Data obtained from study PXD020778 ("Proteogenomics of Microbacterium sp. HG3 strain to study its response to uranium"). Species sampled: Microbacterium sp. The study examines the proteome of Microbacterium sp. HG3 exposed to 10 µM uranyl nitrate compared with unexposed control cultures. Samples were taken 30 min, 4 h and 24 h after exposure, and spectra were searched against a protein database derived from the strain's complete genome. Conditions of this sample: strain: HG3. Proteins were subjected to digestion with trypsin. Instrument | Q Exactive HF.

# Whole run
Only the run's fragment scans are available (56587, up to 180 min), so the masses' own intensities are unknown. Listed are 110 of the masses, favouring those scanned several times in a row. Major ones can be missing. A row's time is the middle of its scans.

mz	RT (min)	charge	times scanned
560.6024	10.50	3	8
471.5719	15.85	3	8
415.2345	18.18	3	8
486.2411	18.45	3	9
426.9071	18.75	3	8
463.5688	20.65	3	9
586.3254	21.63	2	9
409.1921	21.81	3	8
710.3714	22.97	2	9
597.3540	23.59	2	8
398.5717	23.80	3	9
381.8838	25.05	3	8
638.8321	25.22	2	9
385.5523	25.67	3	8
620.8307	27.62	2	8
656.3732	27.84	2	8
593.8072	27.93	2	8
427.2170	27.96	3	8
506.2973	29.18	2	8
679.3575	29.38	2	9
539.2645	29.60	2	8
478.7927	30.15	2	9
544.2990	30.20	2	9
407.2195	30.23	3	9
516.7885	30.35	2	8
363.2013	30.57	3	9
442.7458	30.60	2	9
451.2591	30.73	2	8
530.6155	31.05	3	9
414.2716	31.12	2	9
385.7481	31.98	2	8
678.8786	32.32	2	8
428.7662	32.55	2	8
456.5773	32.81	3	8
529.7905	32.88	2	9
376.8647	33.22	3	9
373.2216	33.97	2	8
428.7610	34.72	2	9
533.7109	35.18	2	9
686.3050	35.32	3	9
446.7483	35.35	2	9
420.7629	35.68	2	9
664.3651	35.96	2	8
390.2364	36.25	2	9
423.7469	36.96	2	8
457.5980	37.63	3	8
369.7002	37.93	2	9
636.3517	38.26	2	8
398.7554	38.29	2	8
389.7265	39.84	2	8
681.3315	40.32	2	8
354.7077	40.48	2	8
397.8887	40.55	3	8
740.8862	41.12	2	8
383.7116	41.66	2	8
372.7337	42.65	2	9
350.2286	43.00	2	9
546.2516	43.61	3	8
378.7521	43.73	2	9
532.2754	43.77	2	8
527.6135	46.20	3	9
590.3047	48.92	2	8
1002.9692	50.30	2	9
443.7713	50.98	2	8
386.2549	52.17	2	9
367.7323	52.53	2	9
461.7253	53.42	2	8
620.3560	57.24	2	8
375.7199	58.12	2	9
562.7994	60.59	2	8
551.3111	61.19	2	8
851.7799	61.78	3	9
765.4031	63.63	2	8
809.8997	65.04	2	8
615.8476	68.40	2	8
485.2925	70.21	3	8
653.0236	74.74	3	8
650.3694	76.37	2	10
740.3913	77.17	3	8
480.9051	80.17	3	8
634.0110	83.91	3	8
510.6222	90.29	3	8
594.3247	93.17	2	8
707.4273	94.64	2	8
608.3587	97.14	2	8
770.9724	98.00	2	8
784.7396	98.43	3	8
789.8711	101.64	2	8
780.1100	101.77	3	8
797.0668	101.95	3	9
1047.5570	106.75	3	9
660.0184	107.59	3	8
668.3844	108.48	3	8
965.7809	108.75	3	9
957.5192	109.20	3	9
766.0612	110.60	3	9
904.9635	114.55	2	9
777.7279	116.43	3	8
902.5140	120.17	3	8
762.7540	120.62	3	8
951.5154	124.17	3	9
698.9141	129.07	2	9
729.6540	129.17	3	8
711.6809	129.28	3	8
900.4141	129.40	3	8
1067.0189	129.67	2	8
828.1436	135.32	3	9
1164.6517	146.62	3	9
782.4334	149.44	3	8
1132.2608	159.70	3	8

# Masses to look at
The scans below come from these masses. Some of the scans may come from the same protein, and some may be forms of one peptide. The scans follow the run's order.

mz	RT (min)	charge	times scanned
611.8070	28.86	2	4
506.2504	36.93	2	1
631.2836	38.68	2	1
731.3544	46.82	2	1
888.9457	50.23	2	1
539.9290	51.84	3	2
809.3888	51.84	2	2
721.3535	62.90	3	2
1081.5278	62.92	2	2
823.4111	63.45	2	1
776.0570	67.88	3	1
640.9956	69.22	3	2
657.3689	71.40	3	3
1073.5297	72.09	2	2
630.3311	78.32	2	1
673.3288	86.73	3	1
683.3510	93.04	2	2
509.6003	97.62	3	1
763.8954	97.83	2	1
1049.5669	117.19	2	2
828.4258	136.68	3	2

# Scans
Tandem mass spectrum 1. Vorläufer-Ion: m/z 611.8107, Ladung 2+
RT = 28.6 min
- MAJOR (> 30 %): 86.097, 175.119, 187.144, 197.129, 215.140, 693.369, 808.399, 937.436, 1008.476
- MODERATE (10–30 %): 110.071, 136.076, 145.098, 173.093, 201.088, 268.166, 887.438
Peak labels: 175.12 = y1, 693.37 = y6, 808.40 = y7, 937.44 = y8, 1008.48 = y9, 215.14 = b2, 197.13 = b2-18, 268.17 = b3-18, 187.14 = a2, 145.10 = int TA-28, 173.09 = int TA, 201.09 = int AE, 86.10 = imm. L/I, 136.08 = imm. Y
Proposed sequence: LTAEDGYQAVR
How sure: probable, 90%

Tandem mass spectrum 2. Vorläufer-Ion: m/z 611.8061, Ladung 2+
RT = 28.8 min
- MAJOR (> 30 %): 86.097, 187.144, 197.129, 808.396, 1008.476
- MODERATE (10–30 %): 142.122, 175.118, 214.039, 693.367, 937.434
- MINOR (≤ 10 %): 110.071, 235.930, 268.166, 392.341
The same precursor as scan 1 and at about the same time. Recurring here: scan 1's y1, y6, y7, y8 and y9.
Peak labels: 175.12 = y1, 693.37 = y6, 808.40 = y7, 937.43 = y8, 1008.48 = y9, 197.13 = b2-18, 268.17 = b3-18, 187.14 = a2, 86.10 = imm. L/I
Proposed sequence: LTAEDGYQAVR
How sure: secure, 99%

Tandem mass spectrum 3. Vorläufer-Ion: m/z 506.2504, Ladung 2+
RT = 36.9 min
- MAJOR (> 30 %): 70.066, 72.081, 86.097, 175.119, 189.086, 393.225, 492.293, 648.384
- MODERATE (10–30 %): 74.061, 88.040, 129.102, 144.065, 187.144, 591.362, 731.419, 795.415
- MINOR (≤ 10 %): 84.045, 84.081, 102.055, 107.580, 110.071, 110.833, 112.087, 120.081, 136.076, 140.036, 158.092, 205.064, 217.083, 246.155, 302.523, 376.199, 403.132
Peak labels: 175.12 = y1, 246.16 = y2, 393.23 = y3, 492.29 = y4, 591.36 = y5, 648.38 = y6, 795.42 = y7, 217.08 = b2, 158.09 = y1-17, 376.20 = y3-17, 731.42 = y7-64, 403.13 = b4-18, 88.04 = a1, 189.09 = a2, 205.06 = int M[+15.9949]G, 72.08 = imm. V, 74.06 = imm. T, 112.09 = imm. R-17, 120.08 = imm. F
Proposed sequence: DTM[+15.9949]GVVFAR
How sure: secure, 99%

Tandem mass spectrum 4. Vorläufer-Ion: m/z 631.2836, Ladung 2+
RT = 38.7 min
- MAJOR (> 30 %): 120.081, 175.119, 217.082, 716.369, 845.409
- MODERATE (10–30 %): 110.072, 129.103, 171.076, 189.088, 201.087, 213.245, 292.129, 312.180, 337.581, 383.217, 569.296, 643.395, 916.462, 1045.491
Peak labels: 175.12 = y1, 312.18 = y2, 383.22 = y3, 569.30 = y4, 716.37 = y5, 845.41 = y6, 1045.49 = y8, 217.08 = b2, 189.09 = a2, 201.09 = int EA, 110.07 = imm. H, 120.08 = imm. F
Proposed sequence: TDEAEFWAHR
How sure: secure, 99%

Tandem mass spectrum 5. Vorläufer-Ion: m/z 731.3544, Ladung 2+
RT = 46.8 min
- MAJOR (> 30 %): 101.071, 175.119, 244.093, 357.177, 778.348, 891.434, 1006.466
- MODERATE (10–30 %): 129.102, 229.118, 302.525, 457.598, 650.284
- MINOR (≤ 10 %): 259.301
Peak labels: 175.12 = y1, 650.28 = y5, 778.35 = y6, 891.43 = y7, 1006.47 = y8, 229.12 = b2, 357.18 = b3, 244.09 = int DQ, 101.07 = imm. Q
Proposed sequence: IDQVDLQSEMQR
How sure: secure, 99%

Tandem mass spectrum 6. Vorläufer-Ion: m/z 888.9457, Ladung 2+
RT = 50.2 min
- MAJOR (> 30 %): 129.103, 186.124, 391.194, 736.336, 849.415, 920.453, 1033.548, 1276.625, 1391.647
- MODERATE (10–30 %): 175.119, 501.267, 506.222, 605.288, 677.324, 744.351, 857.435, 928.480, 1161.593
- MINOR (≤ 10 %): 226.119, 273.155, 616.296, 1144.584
Peak labels: 175.12 = y1, 391.19 = y3, 506.22 = y4, 605.29 = y5, 736.34 = y6, 849.42 = y7, 920.45 = y8, 1033.55 = y9, 1161.59 = y10, 1276.63 = y11, 1391.65 = y12, 501.27 = b5, 616.30 = b6, 744.35 = b7, 857.44 = b8, 928.48 = b9, 1144.58 = y10-17, 186.12 = int GK, 273.16 = int SGK
Proposed sequence: ISGKDDQIALMVDSER
How sure: secure, 99%

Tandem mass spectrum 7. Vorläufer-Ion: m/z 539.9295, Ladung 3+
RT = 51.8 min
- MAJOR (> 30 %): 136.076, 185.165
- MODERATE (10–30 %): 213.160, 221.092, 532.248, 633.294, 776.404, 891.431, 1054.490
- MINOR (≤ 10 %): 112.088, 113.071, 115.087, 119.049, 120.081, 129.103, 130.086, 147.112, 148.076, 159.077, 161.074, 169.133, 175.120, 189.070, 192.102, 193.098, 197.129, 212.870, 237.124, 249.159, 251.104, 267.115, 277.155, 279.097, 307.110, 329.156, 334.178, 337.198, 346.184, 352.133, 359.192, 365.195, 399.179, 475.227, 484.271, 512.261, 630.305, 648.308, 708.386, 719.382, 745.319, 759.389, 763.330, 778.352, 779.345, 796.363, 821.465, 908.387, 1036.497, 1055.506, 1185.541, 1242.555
Peak labels: 147.11 = y1, 359.19 = y3, 719.38 = y6, 776.40 = y7, 891.43 = y8, 1054.49 = y9, 1185.54 = y10, 1242.56 = y11, 213.16 = b2, 129.10 = y1-18, 130.09 = y1-17, 185.17 = a2, 161.07 = int GM-28, 189.07 = int GM, 193.10 = int YG-28, 221.09 = int YG, 249.16 = int IY-28, 251.10 = int YD-28, 277.16 = int IY, 279.10 = int YD, 334.18 = int IYG, 352.13 = int YGM, 112.09 = imm. R-17, 120.08 = imm. F, 136.08 = imm. Y
Proposed sequence: VIYGMYDGGFRPDK
How sure: secure, 99%
Probably mixed in: LGGHFPVLYTGENGR, 3+, precursor 539.61. Ions: 175.12 = y1, 346.18 = y3, 365.20 = b4, 475.23 = y4, 512.26 = b5, 532.25 = y5, 633.29 = y6, 708.39 = b7, 796.36 = y7, 821.47 = b8

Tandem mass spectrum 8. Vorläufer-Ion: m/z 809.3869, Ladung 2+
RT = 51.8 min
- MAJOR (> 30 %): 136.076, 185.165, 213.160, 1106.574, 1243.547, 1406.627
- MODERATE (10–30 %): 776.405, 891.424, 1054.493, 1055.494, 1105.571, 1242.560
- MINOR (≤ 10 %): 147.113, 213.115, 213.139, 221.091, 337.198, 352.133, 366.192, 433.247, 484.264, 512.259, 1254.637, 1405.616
Same neutral mass as scan 7, in a different charge state and at about the same time. The peaks in common include that scan's b2, y1, y7, y8, y9 and y11.
Peak labels: 147.11 = y1, 776.41 = y7, 891.42 = y8, 1054.49 = y9, 1242.56 = y11, 1405.62 = y12, 213.16 = b2, 433.25 = b4, 185.17 = a2, 221.09 = int YG, 352.13 = int YGM, 136.08 = imm. Y, 1055.49 = y9 iso1
Proposed sequence: VIYGMYDGGFRPDK
How sure: secure, 99%

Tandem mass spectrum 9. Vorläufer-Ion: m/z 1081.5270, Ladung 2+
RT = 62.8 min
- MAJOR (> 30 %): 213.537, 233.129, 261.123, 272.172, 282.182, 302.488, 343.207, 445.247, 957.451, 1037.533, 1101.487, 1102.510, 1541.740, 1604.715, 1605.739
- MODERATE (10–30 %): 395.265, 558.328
Peak labels: 272.17 = y2, 343.21 = y3, 957.45 = y10, 1604.72 = y17, 261.12 = b2, 445.25 = b4, 558.33 = b5, 233.13 = a2, 282.18 = int PLA, 395.27 = int PLAL
Proposed sequence: YPLALGQGNFGSPGNM[+15.9949]GAAAPR
How sure: probable, 90%

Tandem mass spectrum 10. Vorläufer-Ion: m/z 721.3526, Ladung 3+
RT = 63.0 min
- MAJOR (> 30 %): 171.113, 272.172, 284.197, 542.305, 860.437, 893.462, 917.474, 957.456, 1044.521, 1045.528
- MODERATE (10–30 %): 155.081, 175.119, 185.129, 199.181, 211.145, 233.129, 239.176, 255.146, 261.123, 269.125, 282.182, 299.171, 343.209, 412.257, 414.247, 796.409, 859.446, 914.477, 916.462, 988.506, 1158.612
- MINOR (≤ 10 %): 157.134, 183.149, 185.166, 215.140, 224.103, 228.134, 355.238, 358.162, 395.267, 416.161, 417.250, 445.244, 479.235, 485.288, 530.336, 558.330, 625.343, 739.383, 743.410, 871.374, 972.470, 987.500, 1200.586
The same neutral mass as scan 9, in a different charge state and at about the same time. Recurring here: that scan's b2, b4, b5, y2, y3 and y10.
Peak labels: 175.12 = y1, 272.17 = y2, 343.21 = y3, 414.25 = y4, 485.29 = y5, 542.31 = y6, 957.46 = y10, 479.24 = y10^2+, 261.12 = b2, 445.24 = b4, 558.33 = b5, 743.41 = b7, 914.48 = b9, 255.15 = y2-17, 625.34 = y7-64, 739.38 = y8-64, 796.41 = y9-64, 893.46 = y10-64, 1044.52 = b10-17, 233.13 = a2, 417.25 = a4, 530.34 = a5, 269.13 = int PGN, 282.18 = int PLA, 299.17 = int LGQ, 395.27 = int PLAL, 416.16 = int PGNM[+15.9949]
Proposed sequence: YPLALGQGNFGSPGNM[+15.9949]GAAAPR
How sure: secure, 99%
Probably mixed in: VAIIGAGPSGMAQLR, 2+, precursor 720.90. Ions: 171.11 = b2, 284.20 = b3, 859.45 = y8, 916.46 = y9, 987.50 = y10

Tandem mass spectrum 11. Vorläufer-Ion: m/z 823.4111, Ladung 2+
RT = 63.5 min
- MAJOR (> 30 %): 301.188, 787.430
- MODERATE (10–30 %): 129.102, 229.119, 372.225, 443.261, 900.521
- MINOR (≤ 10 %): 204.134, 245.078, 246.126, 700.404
Peak labels: 204.13 = y2, 301.19 = y3, 372.23 = y4, 443.26 = y5, 700.40 = y8, 787.43 = y9, 900.52 = y10, 229.12 = b2, 129.10 = y1-18, 245.08 = int DE
Proposed sequence: IDEDC[+57.0215]LLSASVAAPGK
How sure: secure, 99%

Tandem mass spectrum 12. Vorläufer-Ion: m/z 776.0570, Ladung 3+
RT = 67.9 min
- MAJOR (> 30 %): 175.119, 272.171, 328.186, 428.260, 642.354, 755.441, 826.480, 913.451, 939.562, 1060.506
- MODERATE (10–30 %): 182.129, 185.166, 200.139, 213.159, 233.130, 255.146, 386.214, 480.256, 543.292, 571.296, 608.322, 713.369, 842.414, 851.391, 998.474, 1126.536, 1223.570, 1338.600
Peak labels: 175.12 = y1, 272.17 = y2, 428.26 = y4, 543.29 = y5, 642.35 = y6, 755.44 = y7, 826.48 = y8, 939.56 = y9, 480.26 = b4, 608.32 = b5, 851.39 = b7, 998.47 = b8, 1126.54 = b10, 255.15 = y2-17
Proposed sequence: HTQLQENFGANM[+15.9949]LAIVDGVPR
How sure: secure, 99%
Probably mixed in: VLDYFAEAAANGPGR, 2+, precursor 775.88. Ions: 213.16 = b2, 328.19 = b3, 386.21 = y4, 571.30 = y6, 713.37 = y8, 842.41 = y9, 913.45 = y10, 1338.60 = y13

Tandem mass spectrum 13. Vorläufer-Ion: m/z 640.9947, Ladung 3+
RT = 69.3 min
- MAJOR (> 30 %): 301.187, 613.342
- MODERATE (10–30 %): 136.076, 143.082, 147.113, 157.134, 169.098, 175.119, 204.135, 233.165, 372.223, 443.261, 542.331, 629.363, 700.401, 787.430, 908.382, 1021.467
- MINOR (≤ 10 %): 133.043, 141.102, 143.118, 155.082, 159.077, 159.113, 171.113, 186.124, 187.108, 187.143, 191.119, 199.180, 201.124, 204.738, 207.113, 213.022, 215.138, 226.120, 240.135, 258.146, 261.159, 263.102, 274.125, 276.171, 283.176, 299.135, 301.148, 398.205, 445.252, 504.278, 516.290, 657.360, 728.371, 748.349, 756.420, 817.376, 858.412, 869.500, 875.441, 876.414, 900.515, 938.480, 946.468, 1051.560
Compared with scan 11, the neutral mass is about 275.15 Da heavier. Recurring here: that scan's y2, y3, y4, y5, y8, y9 and y10. Shifted by that mass: that scan's b2 to 504.28 (b4 here).
Peak labels: 147.11 = y1, 204.14 = y2, 301.19 = y3, 372.22 = y4, 443.26 = y5, 542.33 = y6, 629.36 = y7, 700.40 = y8, 787.43 = y9, 900.52 = y10, 276.17 = b2, 504.28 = b4, 748.35 = b6, 908.38 = b7, 1021.47 = b8, 187.11 = y2-17, 283.18 = y3-18, 186.12 = b3-18^2+, 141.10 = int AP-28, 143.08 = int AA, 143.12 = int VA-28, 155.08 = int PG, 159.08 = int SA, 169.10 = int AP, 171.11 = int VA, 201.12 = int LS, 226.12 = int APG, 240.14 = int AAP, 258.15 = int ASV, 274.13 = int C[+57.0215]L, 133.04 = imm. C(cam)
Proposed sequence: FKIDEDC[+57.0215]LLSASVAAPGK
How sure: secure, 99%

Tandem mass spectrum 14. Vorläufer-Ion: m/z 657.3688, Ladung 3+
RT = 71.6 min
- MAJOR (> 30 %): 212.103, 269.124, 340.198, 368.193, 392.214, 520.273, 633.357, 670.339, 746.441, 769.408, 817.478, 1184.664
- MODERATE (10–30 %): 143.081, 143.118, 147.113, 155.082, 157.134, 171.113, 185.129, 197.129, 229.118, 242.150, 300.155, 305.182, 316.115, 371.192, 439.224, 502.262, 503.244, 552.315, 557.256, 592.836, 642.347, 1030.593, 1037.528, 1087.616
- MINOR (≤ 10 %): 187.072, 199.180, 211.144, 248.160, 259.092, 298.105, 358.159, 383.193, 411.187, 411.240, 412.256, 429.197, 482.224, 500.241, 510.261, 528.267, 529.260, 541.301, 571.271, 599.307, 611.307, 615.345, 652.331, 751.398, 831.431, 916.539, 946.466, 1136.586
Peak labels: none
Proposed sequence: unidentified

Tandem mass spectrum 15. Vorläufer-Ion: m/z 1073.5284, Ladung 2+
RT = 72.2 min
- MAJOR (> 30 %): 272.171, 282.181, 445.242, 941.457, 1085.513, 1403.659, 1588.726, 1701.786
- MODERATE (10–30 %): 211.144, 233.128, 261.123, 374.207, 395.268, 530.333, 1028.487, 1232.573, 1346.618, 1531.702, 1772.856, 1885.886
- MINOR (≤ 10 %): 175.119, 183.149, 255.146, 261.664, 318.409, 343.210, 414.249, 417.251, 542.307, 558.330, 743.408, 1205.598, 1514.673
Against scan 10, this peptide measures about 15.99 Da lighter. Recurring here: that scan's b4, b5, b7, y1, y2, y3, y4 and y6. Shifted by that mass: scan 10's y10 to 941.46.
Peak labels: 175.12 = y1, 272.17 = y2, 343.21 = y3, 414.25 = y4, 542.31 = y6, 941.46 = y10, 1028.49 = y11, 1085.51 = y12, 1232.57 = y13, 1346.62 = y14, 1403.66 = y15, 1531.70 = y16, 1588.73 = y17, 1701.79 = y18, 1772.86 = y19, 261.12 = b2, 374.21 = b3, 445.24 = b4, 558.33 = b5, 743.41 = b7, 1205.60 = b12, 255.15 = y2-17, 1514.67 = y16-17, 233.13 = a2, 417.25 = a4, 530.33 = a5, 183.15 = int PL-28, 211.14 = int PL, 282.18 = int PLA, 395.27 = int PLAL
Proposed sequence: YPLALGQGNFGSPGNMGAAAPR
How sure: secure, 99%

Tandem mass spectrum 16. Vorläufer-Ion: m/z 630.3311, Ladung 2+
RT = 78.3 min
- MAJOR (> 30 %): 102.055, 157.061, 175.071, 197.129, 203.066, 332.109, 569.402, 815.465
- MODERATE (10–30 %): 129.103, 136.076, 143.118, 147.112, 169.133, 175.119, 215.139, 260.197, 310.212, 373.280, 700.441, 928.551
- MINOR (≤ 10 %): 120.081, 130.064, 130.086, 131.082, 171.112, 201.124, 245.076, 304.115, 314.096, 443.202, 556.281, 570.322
Peak labels: 147.11 = y1, 260.20 = y2, 373.28 = y3, 569.40 = y5, 700.44 = y6, 815.47 = y7, 928.55 = y8, 203.07 = b2, 332.11 = b3, 129.10 = y1-18, 130.09 = y1-17, 314.10 = b3-18, 175.07 = a2, 304.12 = a3, 169.13 = int PV-28, 197.13 = int PV, 245.08 = int DE, 310.21 = int PVL, 102.06 = imm. E
Proposed sequence: SDEIDMPVLLK
How sure: secure, 99%

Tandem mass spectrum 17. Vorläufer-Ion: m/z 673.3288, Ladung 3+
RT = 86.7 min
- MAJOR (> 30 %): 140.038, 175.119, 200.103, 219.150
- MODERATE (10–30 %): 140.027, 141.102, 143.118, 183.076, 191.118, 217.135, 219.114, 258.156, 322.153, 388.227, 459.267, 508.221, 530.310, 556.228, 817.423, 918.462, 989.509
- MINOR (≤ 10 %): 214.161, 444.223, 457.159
Peak labels: 175.12 = y1, 388.23 = y4, 459.27 = y5, 530.31 = y6, 817.42 = y9, 918.46 = y10, 989.51 = y11, 219.15 = a2, 457.16 = int PDDE, 556.23 = int PDDEV
Proposed sequence: VFPDDEVVQATTDAAAAAAR
How sure: probable, 90%

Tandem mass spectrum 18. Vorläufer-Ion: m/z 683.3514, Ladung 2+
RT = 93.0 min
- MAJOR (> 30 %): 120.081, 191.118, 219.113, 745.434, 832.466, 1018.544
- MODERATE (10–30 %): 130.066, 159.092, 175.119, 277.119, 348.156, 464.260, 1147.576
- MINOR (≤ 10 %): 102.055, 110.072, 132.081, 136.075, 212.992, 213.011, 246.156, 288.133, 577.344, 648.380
Peak labels: 175.12 = y1, 246.16 = y2, 464.26 = y4, 577.34 = y5, 648.38 = y6, 745.43 = y7, 832.47 = y8, 1018.54 = y9, 1147.58 = y10, 219.11 = b2, 348.16 = b3, 191.12 = a2, 277.12 = int FE, 102.06 = imm. E, 120.08 = imm. F, 159.09 = imm. W
Proposed sequence: AFEWSPALFAAR
How sure: secure, 99%

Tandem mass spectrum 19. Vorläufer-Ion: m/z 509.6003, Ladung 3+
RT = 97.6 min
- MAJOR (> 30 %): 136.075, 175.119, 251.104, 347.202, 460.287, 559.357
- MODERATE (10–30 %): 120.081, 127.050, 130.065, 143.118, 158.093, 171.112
Peak labels: 175.12 = y1, 347.20 = y3, 460.29 = y4, 559.36 = y5, 158.09 = y1-17, 251.10 = a2, 143.12 = int VA-28, 171.11 = int VA, 136.08 = imm. Y
Proposed sequence: DYQVADYLVLATR
How sure: probable, 90%

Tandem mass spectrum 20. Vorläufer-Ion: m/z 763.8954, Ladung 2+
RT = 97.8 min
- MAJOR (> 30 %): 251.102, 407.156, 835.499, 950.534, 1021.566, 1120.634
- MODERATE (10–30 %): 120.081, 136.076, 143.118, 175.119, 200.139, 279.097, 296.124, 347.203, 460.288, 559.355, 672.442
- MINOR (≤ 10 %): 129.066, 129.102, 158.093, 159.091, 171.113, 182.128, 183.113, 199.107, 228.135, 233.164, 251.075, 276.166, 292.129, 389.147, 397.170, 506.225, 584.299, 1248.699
The same neutral mass as scan 19, at another charge and at about the same time. Recurring here: scan 19's y1, y3, y4 and y5.
Peak labels: 175.12 = y1, 276.17 = y2, 347.20 = y3, 460.29 = y4, 559.36 = y5, 672.44 = y6, 835.50 = y7, 950.53 = y8, 1021.57 = y9, 1120.63 = y10, 1248.70 = y11, 279.10 = b2, 407.16 = b3, 506.23 = b4, 158.09 = y1-17, 389.15 = b3-18, 251.10 = a2, 143.12 = int VA-28, 171.11 = int VA, 200.14 = int QV-28, 228.14 = int QV, 292.13 = int YQ, 136.08 = imm. Y
Proposed sequence: DYQVADYLVLATR
How sure: secure, 99%

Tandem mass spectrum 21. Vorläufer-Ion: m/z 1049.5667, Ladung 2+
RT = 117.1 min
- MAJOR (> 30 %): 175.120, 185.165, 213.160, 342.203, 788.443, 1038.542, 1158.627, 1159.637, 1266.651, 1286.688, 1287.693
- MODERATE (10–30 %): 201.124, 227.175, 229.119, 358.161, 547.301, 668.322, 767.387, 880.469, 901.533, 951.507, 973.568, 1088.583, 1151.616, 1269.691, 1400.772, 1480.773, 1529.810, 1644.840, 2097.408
Peak labels: 175.12 = y1, 547.30 = y4, 788.44 = y6, 901.53 = y7, 1158.63 = y10, 1286.69 = y11, 227.18 = b2, 342.20 = b3, 358.16 = int IDE, 1159.64 = y10 iso1, 1287.69 = y11 iso1
Proposed sequence: LLDIDEIQADAILQMQLR
How sure: probable, 90%
Probably mixed in: IVAGDVAESLKDKELVTLDISALVAGAMYR, 3+, precursor 1049.91. Ions: 213.16 = b2, 668.32 = y6, 767.39 = y7, 880.47 = y8, 951.51 = y9, 1038.54 = y10, 1151.62 = y11, 1266.65 = y12, 1480.77 = y14

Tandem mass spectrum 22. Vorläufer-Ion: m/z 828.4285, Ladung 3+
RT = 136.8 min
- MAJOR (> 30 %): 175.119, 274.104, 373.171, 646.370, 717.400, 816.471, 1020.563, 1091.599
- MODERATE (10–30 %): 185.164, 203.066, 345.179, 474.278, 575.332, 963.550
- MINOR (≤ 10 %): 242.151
Peak labels: 175.12 = y1, 474.28 = y3, 575.33 = y4, 646.37 = y5, 717.40 = y6, 816.47 = y7, 963.55 = y8, 1020.56 = y9, 1091.60 = y10, 203.07 = b2, 274.10 = b3, 373.17 = b4, 345.18 = a4, 242.15 = int LAG
Proposed sequence: SDAVIGYGGGSVTDLAGFVAATWLR
How sure: probable, 90%

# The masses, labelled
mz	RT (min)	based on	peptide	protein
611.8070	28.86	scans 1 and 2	LTAEDGYQAVR	-
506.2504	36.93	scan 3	DTM[+15.9949]GVVFAR	gyrA
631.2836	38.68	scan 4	TDEAEFWAHR	Primosomal protein (A0AAJ5VDH8)
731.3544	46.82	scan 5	IDQVDLQSEMQR	gyrA
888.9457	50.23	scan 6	ISGKDDQIALMVDSER	Primosomal protein (A0AAJ5VDH8)
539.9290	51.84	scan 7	VIYGMYDGGFRPDK	gyrA
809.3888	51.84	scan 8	VIYGMYDGGFRPDK	gyrA
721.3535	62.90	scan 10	YPLALGQGNFGSPGNM[+15.9949]GAAAPR	gyrA
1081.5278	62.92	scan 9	YPLALGQGNFGSPGNM[+15.9949]GAAAPR	gyrA
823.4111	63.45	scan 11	IDEDC[+57.0215]LLSASVAAPGK	gyrA
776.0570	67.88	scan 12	HTQLQENFGANM[+15.9949]LAIVDGVPR	gyrA
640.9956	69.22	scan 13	FKIDEDC[+57.0215]LLSASVAAPGK	gyrA
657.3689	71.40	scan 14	not assigned	-
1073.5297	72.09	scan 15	YPLALGQGNFGSPGNMGAAAPR	gyrA
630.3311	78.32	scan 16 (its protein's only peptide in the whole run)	SDEIDMPVLLK	DUF4194 domain-containing protein (A0ACD4B1S2) (rests on one peptide)
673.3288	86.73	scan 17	VFPDDEVVQATTDAAAAAAR	-
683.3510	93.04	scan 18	AFEWSPALFAAR	Primosomal protein (A0AAJ5VDH8)
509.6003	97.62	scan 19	DYQVADYLVLATR	gyrA
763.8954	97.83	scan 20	DYQVADYLVLATR	gyrA
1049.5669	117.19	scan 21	LLDIDEIQADAILQMQLR	gyrA
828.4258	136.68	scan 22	SDAVIGYGGGSVTDLAGFVAATWLR	aroB

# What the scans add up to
- Scans 3, 5, 7, 8, 9, 10, 11, 12, 13, 15, 19, 20 and 21: 9 peptides of DNA gyrase subunit A (gyrA, A0ACD4B600, Microbacterium maritypicum). These scans cover residues 16-27, 56-69, 108-129, 334-354, 424-441, 617-629, 706-723 and 799-807 of its 851 residues.
- Scans 4, 6 and 18: 3 peptides of Primosomal protein (PWF71_06030, A0AAJ5VDH8, Microbacterium maritypicum). These scans cover residues 431-446, 505-516 and 526-535 of its 631 residues.